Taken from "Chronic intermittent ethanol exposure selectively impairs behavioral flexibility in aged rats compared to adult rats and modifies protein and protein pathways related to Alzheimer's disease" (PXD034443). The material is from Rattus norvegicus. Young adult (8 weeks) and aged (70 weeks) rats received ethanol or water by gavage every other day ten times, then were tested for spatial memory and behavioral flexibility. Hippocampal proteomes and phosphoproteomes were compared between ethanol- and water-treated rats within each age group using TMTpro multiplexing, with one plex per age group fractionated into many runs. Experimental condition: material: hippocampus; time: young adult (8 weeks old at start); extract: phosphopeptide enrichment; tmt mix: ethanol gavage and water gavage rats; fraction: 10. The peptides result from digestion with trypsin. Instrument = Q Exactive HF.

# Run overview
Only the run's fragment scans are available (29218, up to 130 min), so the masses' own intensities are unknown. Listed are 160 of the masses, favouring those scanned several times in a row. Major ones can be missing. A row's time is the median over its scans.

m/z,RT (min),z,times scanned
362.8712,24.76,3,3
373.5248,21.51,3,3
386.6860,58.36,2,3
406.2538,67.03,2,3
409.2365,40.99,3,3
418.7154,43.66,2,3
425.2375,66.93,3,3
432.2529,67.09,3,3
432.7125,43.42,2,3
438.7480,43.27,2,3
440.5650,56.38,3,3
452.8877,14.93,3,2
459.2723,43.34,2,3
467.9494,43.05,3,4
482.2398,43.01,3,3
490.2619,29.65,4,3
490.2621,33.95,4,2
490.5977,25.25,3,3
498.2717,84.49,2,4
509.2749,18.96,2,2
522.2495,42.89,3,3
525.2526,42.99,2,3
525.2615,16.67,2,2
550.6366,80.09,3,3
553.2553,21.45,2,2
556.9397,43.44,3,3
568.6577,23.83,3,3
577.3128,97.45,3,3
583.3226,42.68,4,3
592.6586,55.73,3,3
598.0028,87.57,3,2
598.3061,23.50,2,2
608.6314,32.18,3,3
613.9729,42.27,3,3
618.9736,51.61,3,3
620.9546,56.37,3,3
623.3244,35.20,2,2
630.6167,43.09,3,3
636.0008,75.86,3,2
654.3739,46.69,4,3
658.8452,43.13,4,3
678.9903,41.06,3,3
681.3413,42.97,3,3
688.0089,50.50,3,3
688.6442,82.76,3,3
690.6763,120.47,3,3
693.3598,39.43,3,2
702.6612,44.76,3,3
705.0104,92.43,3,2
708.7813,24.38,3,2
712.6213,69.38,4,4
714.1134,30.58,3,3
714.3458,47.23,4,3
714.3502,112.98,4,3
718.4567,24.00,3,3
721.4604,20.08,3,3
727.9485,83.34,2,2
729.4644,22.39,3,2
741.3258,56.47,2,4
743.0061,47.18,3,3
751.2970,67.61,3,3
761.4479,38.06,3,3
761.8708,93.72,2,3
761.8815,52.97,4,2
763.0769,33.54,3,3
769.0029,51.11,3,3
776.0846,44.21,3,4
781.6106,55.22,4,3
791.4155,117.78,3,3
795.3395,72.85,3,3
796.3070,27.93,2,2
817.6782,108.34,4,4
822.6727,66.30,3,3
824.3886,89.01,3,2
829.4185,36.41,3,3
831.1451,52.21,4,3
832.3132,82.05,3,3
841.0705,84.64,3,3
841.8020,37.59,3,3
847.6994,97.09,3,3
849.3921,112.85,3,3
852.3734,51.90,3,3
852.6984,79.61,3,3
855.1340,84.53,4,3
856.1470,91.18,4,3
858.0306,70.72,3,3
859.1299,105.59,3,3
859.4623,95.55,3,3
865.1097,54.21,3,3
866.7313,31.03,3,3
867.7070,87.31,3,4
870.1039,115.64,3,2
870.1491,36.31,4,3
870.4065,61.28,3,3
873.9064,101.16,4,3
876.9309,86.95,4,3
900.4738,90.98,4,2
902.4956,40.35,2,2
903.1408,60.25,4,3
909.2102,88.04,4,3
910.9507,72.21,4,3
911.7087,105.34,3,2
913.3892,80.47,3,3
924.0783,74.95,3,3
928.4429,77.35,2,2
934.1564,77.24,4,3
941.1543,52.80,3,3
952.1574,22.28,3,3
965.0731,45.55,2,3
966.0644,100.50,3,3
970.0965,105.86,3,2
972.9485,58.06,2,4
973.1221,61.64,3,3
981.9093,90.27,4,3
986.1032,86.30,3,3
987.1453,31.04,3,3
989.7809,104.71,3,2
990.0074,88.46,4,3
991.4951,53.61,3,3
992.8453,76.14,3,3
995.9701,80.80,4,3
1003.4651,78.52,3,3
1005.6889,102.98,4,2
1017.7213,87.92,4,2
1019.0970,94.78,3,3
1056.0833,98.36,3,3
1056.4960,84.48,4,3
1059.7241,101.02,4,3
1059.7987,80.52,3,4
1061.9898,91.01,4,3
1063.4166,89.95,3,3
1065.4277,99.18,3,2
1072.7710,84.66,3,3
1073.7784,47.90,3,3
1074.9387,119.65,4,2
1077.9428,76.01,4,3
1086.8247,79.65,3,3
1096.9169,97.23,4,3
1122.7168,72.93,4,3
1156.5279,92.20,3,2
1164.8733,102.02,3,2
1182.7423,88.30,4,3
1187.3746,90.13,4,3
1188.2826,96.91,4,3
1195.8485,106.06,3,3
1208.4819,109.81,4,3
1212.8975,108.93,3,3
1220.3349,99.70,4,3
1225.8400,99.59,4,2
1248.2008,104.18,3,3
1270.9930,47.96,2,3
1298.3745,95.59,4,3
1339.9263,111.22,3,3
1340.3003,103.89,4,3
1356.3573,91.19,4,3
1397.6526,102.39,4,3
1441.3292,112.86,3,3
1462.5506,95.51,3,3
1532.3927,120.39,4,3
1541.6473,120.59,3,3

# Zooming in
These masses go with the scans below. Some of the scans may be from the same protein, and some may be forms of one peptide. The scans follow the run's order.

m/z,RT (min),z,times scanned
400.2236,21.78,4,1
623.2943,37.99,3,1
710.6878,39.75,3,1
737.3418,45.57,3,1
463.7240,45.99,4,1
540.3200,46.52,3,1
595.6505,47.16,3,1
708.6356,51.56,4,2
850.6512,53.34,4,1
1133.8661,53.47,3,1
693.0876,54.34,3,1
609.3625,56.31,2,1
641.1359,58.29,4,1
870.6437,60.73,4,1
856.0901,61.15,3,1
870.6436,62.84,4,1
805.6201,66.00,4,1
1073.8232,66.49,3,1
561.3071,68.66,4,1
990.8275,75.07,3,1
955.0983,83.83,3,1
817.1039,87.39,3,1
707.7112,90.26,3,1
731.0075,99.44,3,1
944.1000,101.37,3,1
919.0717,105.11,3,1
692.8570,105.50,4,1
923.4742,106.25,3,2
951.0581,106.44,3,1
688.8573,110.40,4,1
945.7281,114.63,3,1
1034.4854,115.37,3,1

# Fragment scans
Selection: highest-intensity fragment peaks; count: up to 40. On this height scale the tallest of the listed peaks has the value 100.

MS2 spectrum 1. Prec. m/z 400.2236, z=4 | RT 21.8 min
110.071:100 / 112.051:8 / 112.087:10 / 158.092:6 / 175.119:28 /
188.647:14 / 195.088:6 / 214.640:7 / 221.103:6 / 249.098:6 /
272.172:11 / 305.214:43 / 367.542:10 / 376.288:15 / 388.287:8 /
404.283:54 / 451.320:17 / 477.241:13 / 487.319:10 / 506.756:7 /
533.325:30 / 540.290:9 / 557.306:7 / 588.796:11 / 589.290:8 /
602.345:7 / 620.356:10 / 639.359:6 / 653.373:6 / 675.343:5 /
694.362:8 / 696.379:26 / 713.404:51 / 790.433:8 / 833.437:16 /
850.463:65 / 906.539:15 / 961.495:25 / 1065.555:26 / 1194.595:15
Best candidate: (+304.21)-VESQHGVERPR
Probability: 99%
Protein: Protein piccolo (Pclo, Q9JKS6)
Peak annotations:
- imm. H, 110.071
- y7, 850.463
- b1, 404.283
- y6, 713.404
- cleaved tag, 305.214
- b2, 533.325
- y1, 175.119
- y9, 1065.555
- y6-NH3, 696.379
- y8-NH3, 961.495
- y7-NH3, 833.437
- a1, 376.288
- y10, 1194.595
- y2, 272.172
- y10-H2O^2+, 588.796
- b3, 620.356
- imm. R-NH3, 112.087
- y4-NH3, 540.290
- y10-NH3^2+, 589.290
- b3-H2O, 602.345
- y3^2+, 214.640
- y5-NH3, 639.359
- int(HG), 195.088
- y1-NH3, 158.092

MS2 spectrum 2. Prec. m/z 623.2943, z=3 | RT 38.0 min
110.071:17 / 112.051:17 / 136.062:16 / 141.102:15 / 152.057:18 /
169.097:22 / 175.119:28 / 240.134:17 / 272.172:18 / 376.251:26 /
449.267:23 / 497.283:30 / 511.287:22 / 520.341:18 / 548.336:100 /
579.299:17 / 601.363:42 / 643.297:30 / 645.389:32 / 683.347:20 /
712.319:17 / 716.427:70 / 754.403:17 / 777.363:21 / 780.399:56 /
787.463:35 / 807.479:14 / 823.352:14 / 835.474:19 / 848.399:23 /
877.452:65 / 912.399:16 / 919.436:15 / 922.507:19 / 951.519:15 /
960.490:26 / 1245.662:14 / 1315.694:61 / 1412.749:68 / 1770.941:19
Best candidate: (+304.21)-GSVPAAAAES(+79.97)PSM(+15.99)HR
Probability: 98%
Protein: a variant or close relative of Protein piccolo (Pclo, Q9JKS6)
Peak annotations:
- b3, 548.336
- b5, 716.427
- b6, 787.463
- b4, 645.389
- y5, 643.297
- y1, 175.119
- b2, 449.267
- a3, 520.341
- y5-CH4SO, 579.299
- imm. H, 110.071
- y6-H3PO4, 712.319
- int(PAA), 240.134
- y8-H3PO4, 912.399

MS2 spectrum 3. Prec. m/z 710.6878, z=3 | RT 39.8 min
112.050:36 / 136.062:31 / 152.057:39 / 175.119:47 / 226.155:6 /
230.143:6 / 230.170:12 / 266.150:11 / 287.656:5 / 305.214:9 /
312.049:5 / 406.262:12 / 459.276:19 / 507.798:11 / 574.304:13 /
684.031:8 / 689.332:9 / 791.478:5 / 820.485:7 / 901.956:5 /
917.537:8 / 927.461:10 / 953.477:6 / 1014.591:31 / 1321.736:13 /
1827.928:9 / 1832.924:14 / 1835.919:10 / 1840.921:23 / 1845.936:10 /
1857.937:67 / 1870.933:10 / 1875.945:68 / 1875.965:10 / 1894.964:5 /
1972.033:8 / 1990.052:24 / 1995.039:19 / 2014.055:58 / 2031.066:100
Best candidate: (+304.21)-K(+304.21)S(+79.97)STSFDDDAGRR
Probability: 30%
Not ruled out: (+304.21)-K(+304.21)SS(+79.97)TSFDDDAGRR (25%); (+304.21)-K(+304.21)SSTS(+79.97)FDDDAGRR (20%); (+304.21)-K(+304.21)SST(+79.97)SFDDDAGRR (10%)
Too few site-determining ions to place the modification firmly.
Protein: Protein piccolo (Pclo, Q9JKS6)
Peak annotations under the best match:
- y1, 175.119
- y4, 459.276
- y5, 574.304
- cleaved tag, 305.214
- y6, 689.332
- y4^2+, 230.143
- y5^2+, 287.656

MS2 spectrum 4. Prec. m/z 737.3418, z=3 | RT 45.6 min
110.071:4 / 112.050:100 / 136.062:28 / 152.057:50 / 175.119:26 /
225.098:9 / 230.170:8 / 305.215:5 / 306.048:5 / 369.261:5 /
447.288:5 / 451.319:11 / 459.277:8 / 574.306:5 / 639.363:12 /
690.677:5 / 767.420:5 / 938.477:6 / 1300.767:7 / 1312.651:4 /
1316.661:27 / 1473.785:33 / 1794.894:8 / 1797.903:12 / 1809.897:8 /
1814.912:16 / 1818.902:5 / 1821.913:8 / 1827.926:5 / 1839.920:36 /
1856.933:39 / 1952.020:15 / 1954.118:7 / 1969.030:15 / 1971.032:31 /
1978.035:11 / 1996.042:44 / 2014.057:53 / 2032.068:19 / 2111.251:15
Best candidate: (+304.21)-K(+304.21)SS(+79.97)TS(+79.97)FDDDAGRR
Probability: 30%
Not ruled out: (+304.21)-K(+304.21)S(+79.97)STS(+79.97)FDDDAGRR (25%); (+304.21)-K(+304.21)SS(+79.97)T(+79.97)SFDDDAGRR (15%); (+304.21)-K(+304.21)S(+79.97)ST(+79.97)SFDDDAGRR (10%)
Too few site-determining ions to place the modification firmly.
Protein: Protein piccolo (Pclo, Q9JKS6)
Peak annotations under the best match:
- y1, 175.119
- y4, 459.277
- y5, 574.306
- cleaved tag, 305.215
- b1^2+, 369.261
- b3-H3PO4^2+, 447.288

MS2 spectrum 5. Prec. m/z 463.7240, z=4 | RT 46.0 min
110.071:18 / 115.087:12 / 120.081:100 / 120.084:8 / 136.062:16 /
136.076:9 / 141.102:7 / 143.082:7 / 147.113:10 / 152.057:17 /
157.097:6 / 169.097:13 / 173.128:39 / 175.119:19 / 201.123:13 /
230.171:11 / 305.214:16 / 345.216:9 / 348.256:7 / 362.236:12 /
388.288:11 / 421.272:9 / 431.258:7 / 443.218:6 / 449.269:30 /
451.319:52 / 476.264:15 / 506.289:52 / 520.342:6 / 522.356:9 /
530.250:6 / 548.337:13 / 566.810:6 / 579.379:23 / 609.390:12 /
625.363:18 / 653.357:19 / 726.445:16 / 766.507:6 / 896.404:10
Compared with scan 2, the neutral mass is about 15.99 Da lighter. The peaks in common include that scan's b2, b3 and y1.
Best candidate: (+304.21)-GSVPAAAAES(+79.97)PSMHR
Probability: 95%
Protein: a variant or close relative of Protein piccolo (Pclo, Q9JKS6)
Peak annotations:
- b2, 449.269
- y1, 175.119
- imm. H, 110.071
- cleaved tag, 305.214
- b3, 548.337
- b1, 362.236
- y8-H3PO4, 896.404
- a2, 421.272
- b2-H2O, 431.258
- a3, 520.342
- y4, 530.250
- y3, 443.218

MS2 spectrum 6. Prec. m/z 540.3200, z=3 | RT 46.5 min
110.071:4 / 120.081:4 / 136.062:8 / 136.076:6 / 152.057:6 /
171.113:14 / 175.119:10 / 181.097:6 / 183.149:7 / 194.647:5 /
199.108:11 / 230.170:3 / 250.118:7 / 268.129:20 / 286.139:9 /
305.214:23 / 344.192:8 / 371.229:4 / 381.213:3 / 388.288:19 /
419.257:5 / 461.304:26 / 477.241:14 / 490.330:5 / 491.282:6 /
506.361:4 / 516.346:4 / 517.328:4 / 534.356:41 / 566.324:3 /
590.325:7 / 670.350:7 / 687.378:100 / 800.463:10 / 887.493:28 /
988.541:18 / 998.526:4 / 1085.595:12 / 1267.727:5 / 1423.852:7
Best candidate: TK(+304.21)PTSLPISQSR
Probability: 99%
Protein: Protein piccolo (Pclo, Q9JKS6)
Peak annotations:
- y6, 687.378
- b2, 534.356
- y8, 887.493
- cleaved tag, 305.214
- int(PTS-H2O), 268.129
- y9, 988.541
- y4, 477.241
- int(PT-CO), 171.113
- y10, 1085.595
- int(PT), 199.108
- y7, 800.463
- y1, 175.119
- int(PTS), 286.139
- y6^2+, 344.192
- y5, 590.325
- y6-NH3, 670.350
- int(PT-H2O), 181.097
- b2-NH3, 517.328
- a2, 506.361
- b2-H2O, 516.346

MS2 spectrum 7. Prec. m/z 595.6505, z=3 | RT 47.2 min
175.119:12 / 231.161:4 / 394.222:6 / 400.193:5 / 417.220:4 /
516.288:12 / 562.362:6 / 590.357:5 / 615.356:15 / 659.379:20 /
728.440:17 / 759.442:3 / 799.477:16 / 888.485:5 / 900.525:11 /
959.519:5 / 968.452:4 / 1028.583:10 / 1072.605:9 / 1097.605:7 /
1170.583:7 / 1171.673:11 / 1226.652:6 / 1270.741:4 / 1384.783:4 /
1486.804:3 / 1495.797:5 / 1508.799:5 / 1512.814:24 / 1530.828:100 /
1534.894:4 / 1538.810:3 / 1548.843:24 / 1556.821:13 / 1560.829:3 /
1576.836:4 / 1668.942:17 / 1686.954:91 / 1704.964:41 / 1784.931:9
Best candidate: (+304.21)-RES(+79.97)QTALVVNQR
Probability: 99%
Protein: Transmembrane protein 100 (Tmem100, Q569C0)
Peak annotations:
- b3-H3PO4, 659.379
- y6, 728.440
- y7, 799.477
- y5, 615.356
- y1, 175.119
- y4, 516.288
- y8, 900.525
- b8-H3PO4, 1171.673
- y9, 1028.583
- b7-H3PO4, 1072.605
- precursor, 1784.931
- b7, 1170.583
- y10-H3PO4, 1097.605
- a2, 562.362
- b4-H3PO4^2+, 394.222
- y11-H3PO4, 1226.652
- b2, 590.357
- y3-NH3, 400.193
- b6-H3PO4, 959.519
- b5-H3PO4, 888.485
- b10-H3PO4, 1384.783
- y3, 417.220
- b5-H2O, 968.452
- b9-H3PO4, 1270.741
- b1^2+, 231.161

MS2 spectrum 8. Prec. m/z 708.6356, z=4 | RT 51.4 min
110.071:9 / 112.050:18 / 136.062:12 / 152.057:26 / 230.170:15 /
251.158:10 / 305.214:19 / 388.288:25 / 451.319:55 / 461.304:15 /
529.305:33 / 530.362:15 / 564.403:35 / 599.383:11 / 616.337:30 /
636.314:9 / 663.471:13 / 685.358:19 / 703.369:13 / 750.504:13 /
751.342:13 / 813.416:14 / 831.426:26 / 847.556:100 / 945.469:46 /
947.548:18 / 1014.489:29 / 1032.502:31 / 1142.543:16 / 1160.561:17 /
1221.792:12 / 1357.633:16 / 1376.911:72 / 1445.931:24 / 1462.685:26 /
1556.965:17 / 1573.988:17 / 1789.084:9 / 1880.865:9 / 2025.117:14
Best candidate: (+304.21)-SHSSQNSQQS(+79.97)PK(+304.21)PSVIK(+304.21)
Probability: 99%
Protein: Protein piccolo (Pclo, Q9JKS6)
Peak annotations:
- y5, 847.556
- y7, 1376.911
- y1, 451.319
- b6, 945.469
- y2, 564.403
- b2, 529.305
- b7, 1032.502
- b3, 616.337
- b7-H2O, 1014.489
- b5, 831.426
- y8-H3PO4, 1445.931
- b4-H2O, 685.358
- cleaved tag, 305.214
- y9-H3PO4, 1573.988
- b8, 1160.561
- b8-H2O, 1142.543
- b10-H3PO4, 1357.633
- int(PK(+304.21)), 530.362
- b5-H2O, 813.416
- y3, 663.471
- y4, 750.504
- b4, 703.369
- y11-H3PO4, 1789.084
- imm. H, 110.071

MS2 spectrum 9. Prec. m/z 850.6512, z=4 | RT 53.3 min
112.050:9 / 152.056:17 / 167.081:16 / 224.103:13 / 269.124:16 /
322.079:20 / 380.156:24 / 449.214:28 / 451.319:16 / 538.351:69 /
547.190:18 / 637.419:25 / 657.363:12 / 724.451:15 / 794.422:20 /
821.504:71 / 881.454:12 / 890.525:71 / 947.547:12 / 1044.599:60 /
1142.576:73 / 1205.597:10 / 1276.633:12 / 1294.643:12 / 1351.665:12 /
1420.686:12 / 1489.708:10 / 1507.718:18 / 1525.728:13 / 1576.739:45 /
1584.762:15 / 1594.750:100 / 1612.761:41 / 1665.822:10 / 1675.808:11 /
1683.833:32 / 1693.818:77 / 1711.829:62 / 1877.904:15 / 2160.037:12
Best candidate: (+304.21)-GSHAHSGPTSAGSSSVPS(+79.97)PGQPGS(+79.97)PSVSK(+304.21)
Probability: 90%
Not ruled out: (+304.21)-GSHAHSGPTSAGSSS(+79.97)VPSPGQPGS(+79.97)PSVSK(+304.21) (5%)
Too few site-determining ions to place the modification firmly.
Protein: Protein piccolo (Pclo, Q9JKS6)
Peak annotations under the best match:
- b15-H2O, 1594.750
- b16-H2O, 1693.818
- y8, 1142.576
- y5, 821.504
- y6-H3PO4, 890.525
- y2, 538.351
- b16, 1711.829
- y8-H3PO4, 1044.599
- b15, 1612.761
- a16, 1683.833
- y3, 637.419
- b5, 794.422
- int(S(+79.97)PG), 322.079
- b14-H2O, 1507.718
- int(PS(+79.97)PGQ), 547.190
- y1, 451.319
- a15, 1584.762
- b18-H3PO4, 1877.904
- y4, 724.451
- b14, 1525.728
- b21-H3PO4, 2160.037
- b4, 657.363
- b12, 1351.665
- y7-H3PO4, 947.547
- b6, 881.454
- b13-H2O, 1420.686
- b11-H2O, 1276.633
- b11, 1294.643
- b10-H2O, 1205.597

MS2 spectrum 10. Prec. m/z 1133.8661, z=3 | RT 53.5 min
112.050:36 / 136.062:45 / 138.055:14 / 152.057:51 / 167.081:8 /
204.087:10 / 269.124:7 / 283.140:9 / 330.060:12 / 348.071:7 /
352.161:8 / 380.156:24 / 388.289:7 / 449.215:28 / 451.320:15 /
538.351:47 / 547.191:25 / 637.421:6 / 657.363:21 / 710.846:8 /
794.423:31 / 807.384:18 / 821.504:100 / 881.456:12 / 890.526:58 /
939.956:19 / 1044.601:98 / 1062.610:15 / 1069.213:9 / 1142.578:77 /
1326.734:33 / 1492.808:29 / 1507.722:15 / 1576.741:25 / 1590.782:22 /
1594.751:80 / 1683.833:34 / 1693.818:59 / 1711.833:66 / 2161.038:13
Same neutral mass as scan 9, in a different charge state and at about the same time. Shared peaks include scan 9's b5, b6, b16, y1, y2, y3, y5 and y8.
Best candidate: (+304.21)-GSHAHSGPTSAGSSSVPS(+79.97)PGQPGS(+79.97)PSVSK(+304.21)
Probability: 75%
Protein: Protein piccolo (Pclo, Q9JKS6), if the peptide is right
Peak annotations:
- y5, 821.504
- y8-H3PO4, 1044.601
- b15-H2O, 1594.751
- y8, 1142.578
- b16, 1711.833
- b16-H2O, 1693.818
- y6-H3PO4, 890.526
- y2, 538.351
- a16, 1683.833
- y11-H3PO4, 1326.734
- b5, 794.423
- int(PS(+79.97)PGQ), 547.191
- y13-H3PO4, 1590.782
- b4, 657.363
- y1, 451.320
- b14-H2O, 1507.722
- b6, 881.456
- int(PGQ), 283.140
- b13-H2O^2+, 710.846
- y3, 637.421

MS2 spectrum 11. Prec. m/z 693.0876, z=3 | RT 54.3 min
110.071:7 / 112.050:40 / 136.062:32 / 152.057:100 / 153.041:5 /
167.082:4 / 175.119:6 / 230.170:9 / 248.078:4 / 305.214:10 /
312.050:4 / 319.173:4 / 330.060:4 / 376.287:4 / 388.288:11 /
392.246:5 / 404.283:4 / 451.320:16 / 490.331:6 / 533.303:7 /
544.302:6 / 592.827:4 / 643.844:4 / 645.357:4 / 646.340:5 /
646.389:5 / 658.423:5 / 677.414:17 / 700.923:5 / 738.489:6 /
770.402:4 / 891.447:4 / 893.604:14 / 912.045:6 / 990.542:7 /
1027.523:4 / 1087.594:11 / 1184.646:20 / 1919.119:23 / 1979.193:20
Best candidate: (+304.21)-VGK(+304.21)PPPSEPEK(+304.21)
Probability: 99%
Protein: Protein piccolo (Pclo, Q9JKS6)
Peak annotations:
- y8, 1184.646
- y3, 677.414
- y1, 451.320
- b3, 893.604
- y7, 1087.594
- cleaved tag, 305.214
- y6, 990.542
- y7^2+, 544.302
- b8^2+, 700.923
- b1, 404.283
- y8^2+, 592.827
- a1, 376.287

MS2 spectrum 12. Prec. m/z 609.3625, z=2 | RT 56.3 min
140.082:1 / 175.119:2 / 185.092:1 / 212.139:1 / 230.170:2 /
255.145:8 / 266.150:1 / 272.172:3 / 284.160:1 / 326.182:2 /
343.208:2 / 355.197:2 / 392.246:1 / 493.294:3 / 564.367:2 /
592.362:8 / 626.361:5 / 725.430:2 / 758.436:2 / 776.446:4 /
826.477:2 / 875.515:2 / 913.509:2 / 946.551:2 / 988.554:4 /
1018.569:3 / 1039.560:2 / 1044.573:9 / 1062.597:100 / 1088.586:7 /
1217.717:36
Best candidate: (+304.21)-STVPSVAPR
Probability: 99%
Protein: a variant or close relative of Protein piccolo (Pclo, Q9JKS6)
Peak annotations:
- precursor, 1217.717
- b3, 592.362
- y2-NH3, 255.145
- y6, 626.361
- b5, 776.446
- y2, 272.172
- b2, 493.294
- b5-H2O, 758.436
- y3-NH3, 326.182
- y1, 175.119
- y8, 826.477
- b7, 946.551
- int(PSVA), 355.197
- y7, 725.430
- b6, 875.515
- a3, 564.367
- y3, 343.208
- b1, 392.246
- int(VPS), 284.160
- int(VPS-H2O), 266.150

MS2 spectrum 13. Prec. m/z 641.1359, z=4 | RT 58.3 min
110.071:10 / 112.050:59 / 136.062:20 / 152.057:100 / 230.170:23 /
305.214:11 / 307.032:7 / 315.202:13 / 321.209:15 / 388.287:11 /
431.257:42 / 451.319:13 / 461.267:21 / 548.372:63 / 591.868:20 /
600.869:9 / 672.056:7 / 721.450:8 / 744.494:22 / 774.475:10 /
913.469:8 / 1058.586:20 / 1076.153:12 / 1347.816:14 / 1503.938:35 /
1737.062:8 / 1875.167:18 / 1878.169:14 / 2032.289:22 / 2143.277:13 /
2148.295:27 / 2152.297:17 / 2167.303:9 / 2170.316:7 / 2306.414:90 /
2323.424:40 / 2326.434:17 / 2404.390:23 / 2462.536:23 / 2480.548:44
Best candidate: (+304.21)-GS(+79.97)PK(+304.21)PETK(+304.21)PVPK(+304.21)
Probability: 90%
Protein: Protein piccolo (Pclo, Q9JKS6)
Peak annotations:
- y2, 548.372
- b2-H3PO4, 431.257
- y8, 1503.938
- y4, 744.494
- b4, 1058.586
- y1, 451.319
- cleaved tag, 305.214
- b10^3+, 672.056

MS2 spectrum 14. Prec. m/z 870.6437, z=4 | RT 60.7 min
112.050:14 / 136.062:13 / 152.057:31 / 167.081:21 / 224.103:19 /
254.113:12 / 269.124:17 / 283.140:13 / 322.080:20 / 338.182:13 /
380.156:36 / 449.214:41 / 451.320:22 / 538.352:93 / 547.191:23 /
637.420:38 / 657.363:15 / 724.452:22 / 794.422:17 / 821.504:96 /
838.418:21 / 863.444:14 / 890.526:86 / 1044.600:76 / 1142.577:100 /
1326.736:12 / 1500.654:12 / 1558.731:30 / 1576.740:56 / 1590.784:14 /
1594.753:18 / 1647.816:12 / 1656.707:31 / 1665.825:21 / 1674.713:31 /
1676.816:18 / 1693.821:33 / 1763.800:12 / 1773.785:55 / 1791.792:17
Best candidate: (+304.21)-GSHAHS(+79.97)GPTSAGSSSVPS(+79.97)PGQPGS(+79.97)PSVSK(+304.21)
Probability: 25%
Not ruled out: (+304.21)-GSHAHSGPTS(+79.97)AGSSSVPS(+79.97)PGQPGS(+79.97)PSVSK(+304.21) (25%); (+304.21)-GSHAHSGPTSAGS(+79.97)SSVPS(+79.97)PGQPGS(+79.97)PSVSK(+304.21) (10%); (+304.21)-GSHAHSGPT(+79.97)SAGSSSVPS(+79.97)PGQPGS(+79.97)PSVSK(+304.21) (10%)
Too few site-determining ions to place the modification firmly.
Protein: Protein piccolo (Pclo, Q9JKS6), if the peptide is right
Peak annotations under the best match:
- y8, 1142.577
- y5, 821.504
- y2, 538.352
- y6-H3PO4, 890.526
- y8-H3PO4, 1044.600
- b16-H2O, 1773.785
- y3, 637.420
- b16-H3PO4, 1693.821
- b15-H2O, 1674.713
- int(PS(+79.97)PGQ), 547.191
- y1, 451.320
- y4, 724.452
- int(S(+79.97)GP), 322.080
- b15-H3PO4, 1594.753
- b16, 1791.792
- b5, 794.422
- b4, 657.363
- b6-H3PO4, 863.444
- y13-H3PO4, 1590.784
- int(PGQ), 283.140
- a16, 1763.800
- y11-H3PO4, 1326.736
- b13-H2O, 1500.654

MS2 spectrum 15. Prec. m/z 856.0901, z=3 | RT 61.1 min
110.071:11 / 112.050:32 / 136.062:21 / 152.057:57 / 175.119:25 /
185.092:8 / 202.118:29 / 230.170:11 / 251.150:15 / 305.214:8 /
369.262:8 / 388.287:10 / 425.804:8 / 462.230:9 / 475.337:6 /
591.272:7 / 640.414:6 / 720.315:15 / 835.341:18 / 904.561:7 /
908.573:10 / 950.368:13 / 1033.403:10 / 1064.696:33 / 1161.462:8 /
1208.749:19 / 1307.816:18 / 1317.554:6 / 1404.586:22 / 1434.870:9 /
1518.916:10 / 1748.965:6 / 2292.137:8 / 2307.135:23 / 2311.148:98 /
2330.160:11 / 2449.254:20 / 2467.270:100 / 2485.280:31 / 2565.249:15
Best candidate: (+304.21)-K(+304.21)IVDSGVQT(+79.97)DDEETADR
Probability: 99%
Protein: Protein piccolo (Pclo, Q9JKS6)
Peak annotations:
- b4, 1064.696
- y1, 175.119
- y13-H3PO4, 1404.586
- b6, 1208.749
- b7, 1307.816
- y7, 835.341
- y6, 720.315
- y8, 950.368
- b9-H3PO4, 1518.916
- y9-H3PO4, 1033.403
- y4, 462.230
- y10-H3PO4, 1161.462
- b2^2+, 425.804
- b1^2+, 369.262
- cleaved tag, 305.214
- y5, 591.272
- y12-H3PO4, 1317.554
- b3^2+, 475.337
- b11-H3PO4, 1748.965

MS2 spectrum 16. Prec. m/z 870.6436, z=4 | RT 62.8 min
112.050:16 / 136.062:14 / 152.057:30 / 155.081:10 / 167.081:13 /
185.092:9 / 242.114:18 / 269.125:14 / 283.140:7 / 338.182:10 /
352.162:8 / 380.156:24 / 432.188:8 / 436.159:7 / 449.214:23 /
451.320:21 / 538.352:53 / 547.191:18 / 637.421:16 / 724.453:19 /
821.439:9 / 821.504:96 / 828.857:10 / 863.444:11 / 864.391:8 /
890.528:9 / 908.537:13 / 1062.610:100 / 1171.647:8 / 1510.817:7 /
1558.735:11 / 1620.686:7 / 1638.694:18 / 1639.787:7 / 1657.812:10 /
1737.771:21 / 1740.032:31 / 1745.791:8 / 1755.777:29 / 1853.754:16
Best candidate: (+304.21)-GSHAHSGPTSAGS(+79.97)S(+79.97)SVPS(+79.97)PGQPGSPSVSK(+304.21)
Probability: 15%
Not ruled out: (+304.21)-GSHAHSGPTSAGSS(+79.97)S(+79.97)VPS(+79.97)PGQPGSPSVSK(+304.21) (10%); (+304.21)-GSHAHSGPTSAGS(+79.97)SS(+79.97)VPS(+79.97)PGQPGSPSVSK(+304.21) (10%); (+304.21)-GSHAHS(+79.97)GPTSAGS(+79.97)SS(+79.97)VPSPGQPGSPSVSK(+304.21) (5%)
Too few site-determining ions to place the modification firmly.
Protein: Protein piccolo (Pclo, Q9JKS6), if the peptide is right
Peak annotations under the best match:
- y8, 1062.610
- y5, 821.504
- y2, 538.352
- y1, 451.320
- y4, 724.453
- int(PS(+79.97)PGQ), 547.191
- int(SGP), 242.114
- b16-H2O, 1853.754
- y3, 637.421
- y6, 908.537
- int(SP-H2O), 167.081
- b6-H2O, 863.444
- int(GP), 155.081
- y6-H2O, 890.528
- int(SP), 185.092
- int(PGQ), 283.140
- y13-H3PO4, 1510.817

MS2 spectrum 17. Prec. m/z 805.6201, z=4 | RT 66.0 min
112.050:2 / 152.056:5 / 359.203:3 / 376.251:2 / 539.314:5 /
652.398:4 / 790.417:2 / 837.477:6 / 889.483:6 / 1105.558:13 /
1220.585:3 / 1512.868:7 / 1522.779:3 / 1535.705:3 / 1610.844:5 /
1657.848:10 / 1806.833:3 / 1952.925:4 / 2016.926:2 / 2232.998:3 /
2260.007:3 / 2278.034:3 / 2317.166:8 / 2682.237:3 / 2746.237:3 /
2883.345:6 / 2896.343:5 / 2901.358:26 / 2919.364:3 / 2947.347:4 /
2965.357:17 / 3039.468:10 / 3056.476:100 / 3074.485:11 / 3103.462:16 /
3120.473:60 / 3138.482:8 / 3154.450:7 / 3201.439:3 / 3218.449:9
Best candidate: (+304.21)-AYLQGVAEDRDYM(+15.99)S(+79.97)DSEVSSTRPSR
Probability: 85%
Protein: Protein piccolo (Pclo, Q9JKS6)
Peak annotations:
- y10, 1105.558
- y8, 889.483
- b5, 837.477
- b2, 539.314
- b3, 652.398
- b24-H3PO4, 2947.347
- b11, 1522.779
- y11, 1220.585
- b17-H3PO4, 2232.998
- y24-H3PO4, 2746.237
- y3, 359.203
- y7, 790.417
- b1, 376.251
- b15-H3PO4, 2016.926

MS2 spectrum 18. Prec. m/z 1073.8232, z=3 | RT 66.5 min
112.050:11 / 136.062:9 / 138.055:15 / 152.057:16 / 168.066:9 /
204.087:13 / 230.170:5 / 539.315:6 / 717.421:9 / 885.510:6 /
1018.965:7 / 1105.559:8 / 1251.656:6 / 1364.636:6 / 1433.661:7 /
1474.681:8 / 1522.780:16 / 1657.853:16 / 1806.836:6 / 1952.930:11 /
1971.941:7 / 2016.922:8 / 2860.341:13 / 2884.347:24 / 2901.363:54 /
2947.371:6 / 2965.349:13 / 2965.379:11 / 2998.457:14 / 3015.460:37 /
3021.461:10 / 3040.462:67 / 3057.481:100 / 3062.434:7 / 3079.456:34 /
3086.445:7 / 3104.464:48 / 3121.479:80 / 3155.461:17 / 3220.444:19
Same neutral mass as scan 17, at another charge and at about the same time. Shared peaks include scan 17's b2, b11 and y10.
Best candidate: (+304.21)-AYLQGVAEDRDYM(+15.99)S(+79.97)DSEVSSTRPSR
Probability: 55%
Not ruled out: (+304.21)-AYLQGVAEDRDYM(+15.99)SDSEVSSTRPS(+79.97)R (10%); (+304.21)-AYLQGVAEDRDYM(+15.99)SDSEVSS(+79.97)TRPSR (5%); (+304.21)-AYLQGVAEDRDYM(+15.99)SDSEVS(+79.97)STRPSR (5%)
Too few site-determining ions to place the modification firmly.
Protein: Protein piccolo (Pclo, Q9JKS6), if the peptide is right
Peak annotations under the best match:
- b11, 1522.780
- b23-H3PO4, 2860.341
- b15-H3PO4, 2016.922
- y10, 1105.559
- b24-H3PO4, 2947.371
- b9, 1251.656
- b2, 539.315

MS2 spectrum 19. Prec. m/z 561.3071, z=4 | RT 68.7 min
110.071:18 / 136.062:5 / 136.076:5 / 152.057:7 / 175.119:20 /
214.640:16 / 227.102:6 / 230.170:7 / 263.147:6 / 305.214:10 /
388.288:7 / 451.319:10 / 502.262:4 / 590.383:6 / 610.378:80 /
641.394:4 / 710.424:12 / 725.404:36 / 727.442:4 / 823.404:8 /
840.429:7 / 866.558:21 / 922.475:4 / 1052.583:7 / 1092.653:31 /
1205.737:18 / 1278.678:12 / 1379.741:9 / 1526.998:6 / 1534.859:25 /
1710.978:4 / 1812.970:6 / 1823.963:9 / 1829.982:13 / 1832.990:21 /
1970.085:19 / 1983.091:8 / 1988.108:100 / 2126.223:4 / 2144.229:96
Best candidate: (+304.21)-EK(+304.21)PELVDDLS(+79.97)PRR
Probability: 99%
Protein: Protein piccolo (Pclo, Q9JKS6)
Peak annotations:
- y5-H3PO4, 610.378
- y6-H3PO4, 725.404
- b4, 1092.653
- b8, 1534.859
- b2, 866.558
- y1, 175.119
- b5, 1205.737
- y3^2+, 214.640
- y11-H3PO4, 1278.678
- b7^2+, 710.424
- cleaved tag, 305.214
- y7-H3PO4, 840.429
- y9-H3PO4, 1052.583
- int(PE), 227.102
- y12-H3PO4, 1710.978

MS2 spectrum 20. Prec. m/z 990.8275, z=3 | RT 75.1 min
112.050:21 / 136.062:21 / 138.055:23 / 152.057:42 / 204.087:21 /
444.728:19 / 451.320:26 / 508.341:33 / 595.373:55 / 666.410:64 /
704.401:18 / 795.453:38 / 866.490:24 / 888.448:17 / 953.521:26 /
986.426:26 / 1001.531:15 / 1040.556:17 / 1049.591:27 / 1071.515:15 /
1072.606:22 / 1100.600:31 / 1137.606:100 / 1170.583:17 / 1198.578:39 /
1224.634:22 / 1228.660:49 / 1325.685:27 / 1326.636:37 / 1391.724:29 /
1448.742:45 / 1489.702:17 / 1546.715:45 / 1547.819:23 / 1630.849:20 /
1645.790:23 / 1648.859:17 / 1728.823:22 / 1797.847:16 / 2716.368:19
Best candidate: (+304.21)-RQDS(+79.97)DLVQYGVTSPSSAEASGK(+304.21)
Probability: 99%
Protein: Chromobox 8 (Cbx8, A6HL67)
Peak annotations:
- y9, 1137.606
- y4, 666.410
- y3, 595.373
- b8-H3PO4, 1228.660
- b10, 1546.715
- b10-H3PO4, 1448.742
- b7, 1198.578
- y5, 795.453
- b8, 1326.636
- y2, 508.341
- b7-H3PO4, 1100.600
- b9-H3PO4, 1391.724
- y11, 1325.685
- y1, 451.320
- b5, 986.426
- y7, 953.521
- y6, 866.490
- b11-H3PO4, 1547.819
- b11, 1645.790
- y10, 1224.634
- b12-H2O, 1728.823
- b5-H3PO4^2+, 444.728
- b3, 704.401
- b12-H3PO4, 1648.859
- a7, 1170.583
- y8, 1040.556
- b5-H3PO4, 888.448
- b9, 1489.702
- b6-H3PO4, 1001.531

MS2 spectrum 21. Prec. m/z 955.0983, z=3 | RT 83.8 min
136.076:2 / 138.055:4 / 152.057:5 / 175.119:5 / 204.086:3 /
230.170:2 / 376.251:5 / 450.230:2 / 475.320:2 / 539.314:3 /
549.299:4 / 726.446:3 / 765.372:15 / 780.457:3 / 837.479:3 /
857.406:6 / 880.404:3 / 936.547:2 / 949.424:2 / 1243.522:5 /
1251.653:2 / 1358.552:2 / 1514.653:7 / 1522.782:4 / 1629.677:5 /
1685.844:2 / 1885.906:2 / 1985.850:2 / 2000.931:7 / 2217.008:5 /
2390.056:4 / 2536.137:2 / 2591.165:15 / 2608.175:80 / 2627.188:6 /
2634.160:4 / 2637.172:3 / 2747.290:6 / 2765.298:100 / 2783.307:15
Relative to scan 17, this peptide measures about 356.18 Da lighter. Recurring here: that scan's b1, b2, b5 and b11.
Best candidate: (+304.21)-AYLQGVAEDRDYMS(+79.97)DSEVSSTR
Probability: 99%
Protein: Protein piccolo (Pclo, Q9JKS6)
Peak annotations:
- b21-H3PO4, 2591.165
- y7, 765.372
- y13-H3PO4, 1514.653
- b15-H3PO4, 2000.931
- y11-H3PO4, 1243.522
- y1, 175.119
- y14-H3PO4, 1629.677
- b17-H3PO4, 2217.008
- b1, 376.251
- y5, 549.299
- b11, 1522.782
- y21-H3PO4, 2390.056
- b5, 837.479
- b2, 539.314
- b4, 780.457
- y8, 880.404
- precursor-NH3^3+, 949.424
- b14-H3PO4, 1885.906
- y12-H3PO4, 1358.552
- y18-H3PO4, 1985.850
- b6, 936.547
- b12, 1685.844
- b9, 1251.653
- imm. Y, 136.076
- y4, 450.230

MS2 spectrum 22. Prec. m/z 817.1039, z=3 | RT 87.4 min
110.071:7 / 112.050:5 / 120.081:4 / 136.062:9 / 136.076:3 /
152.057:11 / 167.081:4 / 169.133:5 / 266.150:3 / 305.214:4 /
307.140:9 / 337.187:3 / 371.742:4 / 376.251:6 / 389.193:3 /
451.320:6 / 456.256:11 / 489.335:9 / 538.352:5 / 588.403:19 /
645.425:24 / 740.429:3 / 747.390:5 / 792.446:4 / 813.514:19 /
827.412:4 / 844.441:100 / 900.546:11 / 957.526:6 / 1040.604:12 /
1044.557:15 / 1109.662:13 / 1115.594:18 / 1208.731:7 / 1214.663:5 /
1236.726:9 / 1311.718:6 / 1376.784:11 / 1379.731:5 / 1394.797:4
Best candidate: (+304.21)-ALVGPASAS(+79.97)PVASIPGPHPSPR
Probability: 98%
Protein: Voltage-gated inwardly rectifying potassium channel KCNH2 (Kcnh2, O08962)
Peak annotations:
- y8, 844.441
- b4, 645.425
- b6, 813.514
- b3, 588.403
- y11, 1115.594
- y10, 1044.557
- b9-H3PO4, 1040.604
- b7, 900.546
- y4, 456.256
- b11-H3PO4, 1236.726
- b2, 489.335
- imm. H, 110.071
- b1, 376.251
- y13, 1311.718
- y9, 957.526
- y7, 747.390
- y12, 1214.663
- cleaved tag, 305.214
- y8-NH3, 827.412
- b13-H3PO4, 1394.797
- int(PGPH), 389.193

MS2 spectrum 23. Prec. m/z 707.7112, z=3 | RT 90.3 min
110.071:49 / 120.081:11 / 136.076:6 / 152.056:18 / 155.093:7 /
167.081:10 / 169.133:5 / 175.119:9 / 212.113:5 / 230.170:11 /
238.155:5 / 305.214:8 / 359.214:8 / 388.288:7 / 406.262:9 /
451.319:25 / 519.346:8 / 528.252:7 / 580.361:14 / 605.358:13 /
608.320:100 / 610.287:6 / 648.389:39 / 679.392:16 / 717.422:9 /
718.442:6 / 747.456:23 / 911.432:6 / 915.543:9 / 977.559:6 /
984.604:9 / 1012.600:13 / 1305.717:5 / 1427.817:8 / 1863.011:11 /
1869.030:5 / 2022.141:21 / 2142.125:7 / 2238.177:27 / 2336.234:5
Best candidate: (+304.21)-GTAALSTAFS(+79.97)LHEK(+304.21)
Probability: 90%
Protein: a variant or close relative of Protein piccolo (Pclo, Q9JKS6)
Peak annotations:
- imm. H, 110.071
- y1, 451.319
- y2, 580.361
- b4, 605.358
- imm. F, 120.081
- y3, 717.422
- y3^2+, 359.214
- cleaved tag, 305.214
- b5, 718.442
- b8, 977.559
- y9-H3PO4, 1305.717

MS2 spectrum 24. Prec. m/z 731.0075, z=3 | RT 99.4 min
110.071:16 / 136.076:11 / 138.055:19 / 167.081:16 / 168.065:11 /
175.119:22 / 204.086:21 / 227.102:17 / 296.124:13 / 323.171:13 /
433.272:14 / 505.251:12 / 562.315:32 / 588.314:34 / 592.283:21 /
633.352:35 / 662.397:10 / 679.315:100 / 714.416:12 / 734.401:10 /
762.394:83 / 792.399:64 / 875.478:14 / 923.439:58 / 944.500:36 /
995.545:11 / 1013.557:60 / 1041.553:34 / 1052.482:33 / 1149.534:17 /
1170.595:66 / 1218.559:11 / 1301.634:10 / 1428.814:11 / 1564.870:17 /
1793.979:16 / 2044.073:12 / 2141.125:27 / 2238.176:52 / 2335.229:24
Best candidate: (+304.21)-QEAELS(+79.97)PEMISSGSWR
Probability: 99%
Protein: Phenylalanine--tRNA ligase alpha subunit (Farsa, Q505J8)
Peak annotations:
- y6, 679.315
- b4, 762.394
- b8-H3PO4, 1170.595
- y7, 792.399
- y8, 923.439
- b6-H3PO4, 944.500
- b3, 633.352
- b7-H3PO4, 1041.553
- y9, 1052.482
- b2, 562.315
- y1, 175.119
- y5, 592.283
- int(PE), 227.102
- y10, 1149.534
- b5, 875.478
- b1, 433.272
- y4, 505.251
- y11-H3PO4, 1218.559
- a4, 734.401
- b9-H3PO4, 1301.634

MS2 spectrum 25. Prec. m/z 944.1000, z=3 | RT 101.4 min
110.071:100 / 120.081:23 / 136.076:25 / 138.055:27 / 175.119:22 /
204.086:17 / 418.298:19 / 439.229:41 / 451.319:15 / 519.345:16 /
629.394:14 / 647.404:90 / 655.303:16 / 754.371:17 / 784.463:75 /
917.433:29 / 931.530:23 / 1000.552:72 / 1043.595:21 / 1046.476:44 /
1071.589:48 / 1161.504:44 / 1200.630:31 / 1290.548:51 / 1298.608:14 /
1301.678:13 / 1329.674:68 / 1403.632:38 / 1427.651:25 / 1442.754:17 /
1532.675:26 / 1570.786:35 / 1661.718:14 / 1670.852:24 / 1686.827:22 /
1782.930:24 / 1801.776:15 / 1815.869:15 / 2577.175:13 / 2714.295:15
Best candidate: (+304.21)-ITQHFS(+79.97)AEELEDEYVTDYTR
Probability: 99%
Protein: a variant or close relative of Protein piccolo (Pclo, Q9JKS6)
Peak annotations:
- imm. H, 110.071
- b3, 647.404
- b4, 784.463
- b6-H3PO4, 1000.552
- b9-H3PO4, 1329.674
- y10, 1290.548
- b7-H3PO4, 1071.589
- y8, 1046.476
- y9, 1161.504
- y3, 439.229
- y11, 1403.632
- b8-H3PO4, 1200.630
- y7, 917.433
- y12, 1532.675
- b9, 1427.651
- imm. Y, 136.076
- b5, 931.530
- imm. F, 120.081
- y1, 175.119
- b12-H3PO4, 1686.827
- b1, 418.298
- y6, 754.371
- b10-H3PO4, 1442.754
- y5, 655.303
- b2, 519.345
- b13-H3PO4, 1815.869
- y15-H3PO4, 1801.776
- b8, 1298.608
- y13, 1661.718
- b3-H2O, 629.394

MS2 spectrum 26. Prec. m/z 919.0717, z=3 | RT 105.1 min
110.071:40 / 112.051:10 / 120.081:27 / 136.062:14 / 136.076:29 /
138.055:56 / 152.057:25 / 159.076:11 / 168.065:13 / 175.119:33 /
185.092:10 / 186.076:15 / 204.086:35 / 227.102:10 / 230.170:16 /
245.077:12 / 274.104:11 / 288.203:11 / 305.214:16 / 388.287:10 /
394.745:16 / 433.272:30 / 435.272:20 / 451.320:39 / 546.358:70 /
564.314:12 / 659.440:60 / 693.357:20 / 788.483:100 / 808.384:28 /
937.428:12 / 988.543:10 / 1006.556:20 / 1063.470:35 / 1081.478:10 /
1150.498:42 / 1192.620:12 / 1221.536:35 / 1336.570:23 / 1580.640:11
Best candidate: (+304.21)-QIIEMSADEDASGS(+79.97)EDEEFIR
Probability: 75%
Not ruled out: (+304.21)-QIIEMSADEDAS(+79.97)GSEDEEFIR (25%)
Too few site-determining ions to place the modification firmly.
Protein: Protein piccolo (Pclo, Q9JKS6)
Peak annotations under the best match:
- b4, 788.483
- b2, 546.358
- b3, 659.440
- y10-H3PO4, 1150.498
- y9-H3PO4, 1063.470
- y11-H3PO4, 1221.536
- y1, 175.119
- b1, 433.272
- y6, 808.384
- imm. F, 120.081
- y12-H3PO4, 1336.570
- y3, 435.272
- y5, 693.357
- b6, 1006.556
- cleaved tag, 305.214
- int(DE), 245.077
- y7, 937.428
- b8, 1192.620
- y4, 564.314
- y2, 288.203
- int(SAD), 274.104
- int(SA), 159.076
- y14-H3PO4, 1580.640
- b6-H2O, 988.543

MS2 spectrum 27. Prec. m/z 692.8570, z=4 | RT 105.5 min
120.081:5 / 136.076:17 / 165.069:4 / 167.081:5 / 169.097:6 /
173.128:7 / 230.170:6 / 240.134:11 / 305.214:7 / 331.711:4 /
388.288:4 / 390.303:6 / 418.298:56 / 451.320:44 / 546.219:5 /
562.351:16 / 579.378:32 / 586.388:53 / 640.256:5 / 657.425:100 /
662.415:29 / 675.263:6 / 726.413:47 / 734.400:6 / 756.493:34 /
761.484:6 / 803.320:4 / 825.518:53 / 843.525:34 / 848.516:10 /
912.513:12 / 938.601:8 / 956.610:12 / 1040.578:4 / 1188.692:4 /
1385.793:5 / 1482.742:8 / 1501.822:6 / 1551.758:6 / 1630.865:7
Best candidate: (+304.21)-LPAAVSLYS(+79.97)PTDEQSVM(+15.99)QK(+304.21)
Probability: 98%
Protein: Protein piccolo (Pclo, Q9JKS6)
Peak annotations:
- b4, 657.425
- b1, 418.298
- b6-H2O, 825.518
- b3, 586.388
- y3, 726.413
- y1, 451.320
- b5, 756.493
- b6, 843.525
- y2, 579.378
- y3-CH4SO, 662.415
- imm. Y, 136.076
- y2-NH3, 562.351
- b7, 956.610
- y5, 912.513
- int(PAA), 240.134
- y5-CH4SO, 848.516
- b7-H2O, 938.601
- y10, 1482.742
- cleaved tag, 305.214
- b13-H3PO4, 1630.865
- a1, 390.303
- b12-H3PO4, 1501.822
- int(PA), 169.097
- y4-CH4SO, 761.484
- y11-H3PO4, 1551.758
- b9-H3PO4, 1188.692
- y6, 1040.578

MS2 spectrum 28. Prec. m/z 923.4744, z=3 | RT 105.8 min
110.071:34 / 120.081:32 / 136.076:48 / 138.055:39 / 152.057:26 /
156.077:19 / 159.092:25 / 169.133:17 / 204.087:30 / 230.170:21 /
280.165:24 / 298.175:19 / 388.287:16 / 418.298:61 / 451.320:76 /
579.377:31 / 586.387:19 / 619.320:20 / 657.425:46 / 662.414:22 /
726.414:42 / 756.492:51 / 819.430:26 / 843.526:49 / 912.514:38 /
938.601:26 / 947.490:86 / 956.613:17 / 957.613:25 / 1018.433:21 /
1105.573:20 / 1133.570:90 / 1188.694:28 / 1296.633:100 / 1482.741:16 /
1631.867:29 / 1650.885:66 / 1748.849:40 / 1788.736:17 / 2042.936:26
The same neutral mass as scan 27, in a different charge state and at about the same time. Recurring here: scan 27's b5, b6, b7, y1, y2, y3, y5 and y10.
Best candidate: (+304.21)-LPAAVSLYS(+79.97)PTDEQSVM(+15.99)QK(+304.21)
Probability: 98%
Protein: Protein piccolo (Pclo, Q9JKS6)
Peak annotations:
- y1, 451.320
- b1, 418.298
- b5, 756.492
- b6, 843.526
- imm. Y, 136.076
- b4, 657.425
- y3, 726.414
- y5, 912.514
- y2, 579.377
- b9-H3PO4, 1188.694
- b7-H2O, 938.601
- y3-CH4SO, 662.414
- b3, 586.387
- b7, 956.613
- y10, 1482.741

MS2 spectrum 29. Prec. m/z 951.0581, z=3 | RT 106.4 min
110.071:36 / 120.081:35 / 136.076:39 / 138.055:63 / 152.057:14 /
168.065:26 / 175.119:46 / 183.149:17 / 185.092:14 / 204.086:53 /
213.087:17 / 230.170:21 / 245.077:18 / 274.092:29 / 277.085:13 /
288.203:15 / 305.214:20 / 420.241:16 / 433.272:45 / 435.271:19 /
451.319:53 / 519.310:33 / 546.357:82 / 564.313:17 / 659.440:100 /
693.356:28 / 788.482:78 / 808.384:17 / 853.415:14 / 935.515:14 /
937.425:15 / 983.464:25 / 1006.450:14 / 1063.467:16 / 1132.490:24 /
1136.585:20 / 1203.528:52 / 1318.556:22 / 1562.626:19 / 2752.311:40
Best candidate: (+304.21)-QIIEM(+15.99)SADEDAS(+79.97)GS(+79.97)EDEEFIR
Probability: 70%
Not ruled out: (+304.21)-QIIEM(+15.99)S(+79.97)ADEDASGS(+79.97)EDEEFIR (25%)
Too few site-determining ions to place the modification firmly.
Protein: Protein piccolo (Pclo, Q9JKS6)
Peak annotations under the best match:
- b3, 659.440
- b2, 546.357
- b4, 788.482
- y1, 175.119
- b1, 433.272
- imm. F, 120.081
- y5, 693.356
- cleaved tag, 305.214
- y3, 435.271
- int(DE), 245.077
- y6, 808.384
- y4, 564.313
- y9-H3PO4, 1063.467
- y7, 937.425
- y2, 288.203
- b5, 935.515
- y8-H3PO4, 1006.450
- int(EM(+15.99)), 277.085

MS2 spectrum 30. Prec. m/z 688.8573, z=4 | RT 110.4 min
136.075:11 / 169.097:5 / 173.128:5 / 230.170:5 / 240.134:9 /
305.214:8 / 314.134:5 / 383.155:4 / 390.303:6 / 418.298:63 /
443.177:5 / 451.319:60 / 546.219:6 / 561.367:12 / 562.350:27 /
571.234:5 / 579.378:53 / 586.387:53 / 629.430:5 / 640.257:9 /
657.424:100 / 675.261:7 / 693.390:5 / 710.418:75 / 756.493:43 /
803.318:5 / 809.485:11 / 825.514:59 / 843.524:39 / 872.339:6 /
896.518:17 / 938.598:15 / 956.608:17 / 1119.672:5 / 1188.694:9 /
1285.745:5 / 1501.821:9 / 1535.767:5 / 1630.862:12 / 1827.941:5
Compared with scan 27, the neutral mass is about 16.00 Da lighter. Recurring here: that scan's b1, b3, b4, b5, b6, b7, y1 and y2. Moved by the same mass: scan 27's y3 to 710.418, y5 to 896.518.
Best candidate: (+304.21)-LPAAVSLYS(+79.97)PTDEQSVMQK(+304.21)
Probability: 90%
Not ruled out: (+304.21)-LPAAVSLYSPT(+79.97)DEQSVMQK(+304.21) (5%)
Too few site-determining ions to place the modification firmly.
Protein: Protein piccolo (Pclo, Q9JKS6)
Peak annotations under the best match:
- b4, 657.424
- y3, 710.418
- b1, 418.298
- y1, 451.319
- b6-H2O, 825.514
- y2, 579.378
- b3, 586.387
- b5, 756.493
- b6, 843.524
- y2-NH3, 562.350
- b7, 956.608
- y5, 896.518
- b7-H2O, 938.598
- b13-H3PO4, 1630.862
- y2-H2O, 561.367
- y4, 809.485
- imm. Y, 136.075
- b9-H3PO4, 1188.694
- b12-H3PO4, 1501.821
- int(PAA), 240.134
- cleaved tag, 305.214
- a1, 390.303
- int(PA), 169.097
- y11-H3PO4, 1535.767
- b10-H3PO4, 1285.745
- y3-NH3, 693.390
- a4, 629.430
- int(PTDEQ), 571.234
- int(PTDE), 443.177
- int(PTD), 314.134
- b8, 1119.672

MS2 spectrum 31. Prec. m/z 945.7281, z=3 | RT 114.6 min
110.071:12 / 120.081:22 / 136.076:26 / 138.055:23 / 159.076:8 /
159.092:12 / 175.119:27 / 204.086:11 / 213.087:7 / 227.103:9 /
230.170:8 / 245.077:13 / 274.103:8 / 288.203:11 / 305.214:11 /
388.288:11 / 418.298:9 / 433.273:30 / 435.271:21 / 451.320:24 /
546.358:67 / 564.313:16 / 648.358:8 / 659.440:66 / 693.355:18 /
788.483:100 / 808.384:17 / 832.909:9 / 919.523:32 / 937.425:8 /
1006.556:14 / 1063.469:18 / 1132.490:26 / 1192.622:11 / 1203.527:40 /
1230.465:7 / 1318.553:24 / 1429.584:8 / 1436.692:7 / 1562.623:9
Best candidate: (+304.21)-QIIEMSADEDAS(+79.97)GS(+79.97)EDEEFIR
Probability: 99%
Protein: Protein piccolo (Pclo, Q9JKS6)
Peak annotations:
- b4, 788.483
- b2, 546.358
- b3, 659.440
- b5, 919.523
- b1, 433.273
- y1, 175.119
- imm. F, 120.081
- y3, 435.271
- y5, 693.355
- y9-H3PO4, 1063.469
- y6, 808.384
- y4, 564.313
- b6, 1006.556
- int(DE), 245.077
- b8, 1192.622
- cleaved tag, 305.214
- y2, 288.203
- y7, 937.425
- int(SAD), 274.103
- int(SA), 159.076
- y10-H3PO4, 1230.465
- b10, 1436.692

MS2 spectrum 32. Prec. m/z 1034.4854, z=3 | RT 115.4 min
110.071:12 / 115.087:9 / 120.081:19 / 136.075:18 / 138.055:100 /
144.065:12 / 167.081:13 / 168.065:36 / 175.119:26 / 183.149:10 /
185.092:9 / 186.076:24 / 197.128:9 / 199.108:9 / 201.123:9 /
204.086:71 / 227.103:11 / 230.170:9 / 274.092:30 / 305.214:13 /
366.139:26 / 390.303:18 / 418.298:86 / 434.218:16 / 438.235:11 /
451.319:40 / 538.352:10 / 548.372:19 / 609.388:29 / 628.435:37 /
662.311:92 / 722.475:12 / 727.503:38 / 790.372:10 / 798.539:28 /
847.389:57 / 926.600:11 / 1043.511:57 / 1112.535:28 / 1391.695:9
Best candidate: (+304.21)-IPIVAQNSEEES(+79.97)PLS(+79.97)PVGQPMGMAR
Probability: 55%
Not ruled out: (+304.21)-IPIVAQNS(+79.97)EEESPLS(+79.97)PVGQPMGMAR (40%)
Too few site-determining ions to place the modification firmly.
Protein: a variant or close relative of Protein piccolo (Pclo, Q9JKS6)
Peak annotations under the best match:
- y6, 662.311
- b1, 418.298
- y10, 1043.511
- y8, 847.389
- b4, 727.503
- b3, 628.435
- y11-H3PO4, 1112.535
- b5, 798.539
- y1, 175.119
- a1, 390.303
- y4, 434.218
- cleaved tag, 305.214
- b6, 926.600
- y7, 790.372
- int(PV), 197.128

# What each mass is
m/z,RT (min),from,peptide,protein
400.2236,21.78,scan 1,(+304.21)-VESQHGVERPR,Pclo
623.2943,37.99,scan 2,(+304.21)-GSVPAAAAES(+79.97)PSM(+15.99)HR,a variant or close relative of Pclo
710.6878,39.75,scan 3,(+304.21)-K(+304.21)S(+79.97)STSFDDDAGRR (site uncertain),Pclo
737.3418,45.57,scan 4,(+304.21)-K(+304.21)SS(+79.97)TS(+79.97)FDDDAGRR (site uncertain),Pclo
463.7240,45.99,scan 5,(+304.21)-GSVPAAAAES(+79.97)PSMHR,a variant or close relative of Pclo
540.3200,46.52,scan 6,TK(+304.21)PTSLPISQSR,Pclo
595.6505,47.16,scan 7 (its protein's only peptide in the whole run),(+304.21)-RES(+79.97)QTALVVNQR,Tmem100 (rests on one peptide)
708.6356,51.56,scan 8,(+304.21)-SHSSQNSQQS(+79.97)PK(+304.21)PSVIK(+304.21),Pclo
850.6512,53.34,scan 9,(+304.21)-GSHAHSGPTSAGSSSVPS(+79.97)PGQPGS(+79.97)PSVSK(+304.21) (site uncertain),Pclo
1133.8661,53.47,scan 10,(+304.21)-GSHAHSGPTSAGSSSVPS(+79.97)PGQPGS(+79.97)PSVSK(+304.21) (uncertain),"Pclo, if the peptide is right"
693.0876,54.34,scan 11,(+304.21)-VGK(+304.21)PPPSEPEK(+304.21),Pclo
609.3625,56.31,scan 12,(+304.21)-STVPSVAPR,a variant or close relative of Pclo
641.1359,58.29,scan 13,(+304.21)-GS(+79.97)PK(+304.21)PETK(+304.21)PVPK(+304.21),Pclo
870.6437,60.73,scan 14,(+304.21)-GSHAHS(+79.97)GPTSAGSSSVPS(+79.97)PGQPGS(+79.97)PSVSK(+304.21) (only a guess),"Pclo, if the peptide is right"
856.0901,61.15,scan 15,(+304.21)-K(+304.21)IVDSGVQT(+79.97)DDEETADR,Pclo
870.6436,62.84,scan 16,(+304.21)-GSHAHSGPTSAGS(+79.97)S(+79.97)SVPS(+79.97)PGQPGSPSVSK(+304.21) (only a guess),"Pclo, if the peptide is right"
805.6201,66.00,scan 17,(+304.21)-AYLQGVAEDRDYM(+15.99)S(+79.97)DSEVSSTRPSR,Pclo
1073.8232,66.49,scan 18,(+304.21)-AYLQGVAEDRDYM(+15.99)S(+79.97)DSEVSSTRPSR (uncertain),"Pclo, if the peptide is right"
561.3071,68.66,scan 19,(+304.21)-EK(+304.21)PELVDDLS(+79.97)PRR,Pclo
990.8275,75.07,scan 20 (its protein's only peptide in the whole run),(+304.21)-RQDS(+79.97)DLVQYGVTSPSSAEASGK(+304.21),Cbx8 (rests on one peptide)
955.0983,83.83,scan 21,(+304.21)-AYLQGVAEDRDYMS(+79.97)DSEVSSTR,Pclo
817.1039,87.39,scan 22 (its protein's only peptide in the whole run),(+304.21)-ALVGPASAS(+79.97)PVASIPGPHPSPR,Kcnh2 (rests on one peptide)
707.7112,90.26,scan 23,(+304.21)-GTAALSTAFS(+79.97)LHEK(+304.21),a variant or close relative of Pclo
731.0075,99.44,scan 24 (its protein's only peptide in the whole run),(+304.21)-QEAELS(+79.97)PEMISSGSWR,Farsa (rests on one peptide)
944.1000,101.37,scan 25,(+304.21)-ITQHFS(+79.97)AEELEDEYVTDYTR,a variant or close relative of Pclo
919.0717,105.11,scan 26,(+304.21)-QIIEMSADEDASGS(+79.97)EDEEFIR (site uncertain),Pclo
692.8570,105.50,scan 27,(+304.21)-LPAAVSLYS(+79.97)PTDEQSVM(+15.99)QK(+304.21),Pclo
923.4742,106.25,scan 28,(+304.21)-LPAAVSLYS(+79.97)PTDEQSVM(+15.99)QK(+304.21),Pclo
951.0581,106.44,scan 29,(+304.21)-QIIEM(+15.99)SADEDAS(+79.97)GS(+79.97)EDEEFIR (site uncertain),Pclo
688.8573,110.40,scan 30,(+304.21)-LPAAVSLYS(+79.97)PTDEQSVMQK(+304.21) (site uncertain),Pclo
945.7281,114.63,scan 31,(+304.21)-QIIEMSADEDAS(+79.97)GS(+79.97)EDEEFIR,Pclo
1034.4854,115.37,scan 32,(+304.21)-IPIVAQNSEEES(+79.97)PLS(+79.97)PVGQPMGMAR (site uncertain),a variant or close relative of Pclo

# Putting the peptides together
- Scans 1, 2, 3, 4, 5, 6, 8, 9, 11, 12, 13, 15, 17, 19, 21, 23, 25, 26, 27, 28, 29, 30, 31 and 32: 18 peptides of Protein piccolo (Pclo, Q9JKS6) or of its close relatives. Scans 10, 14, 16 and 18 may belong here too.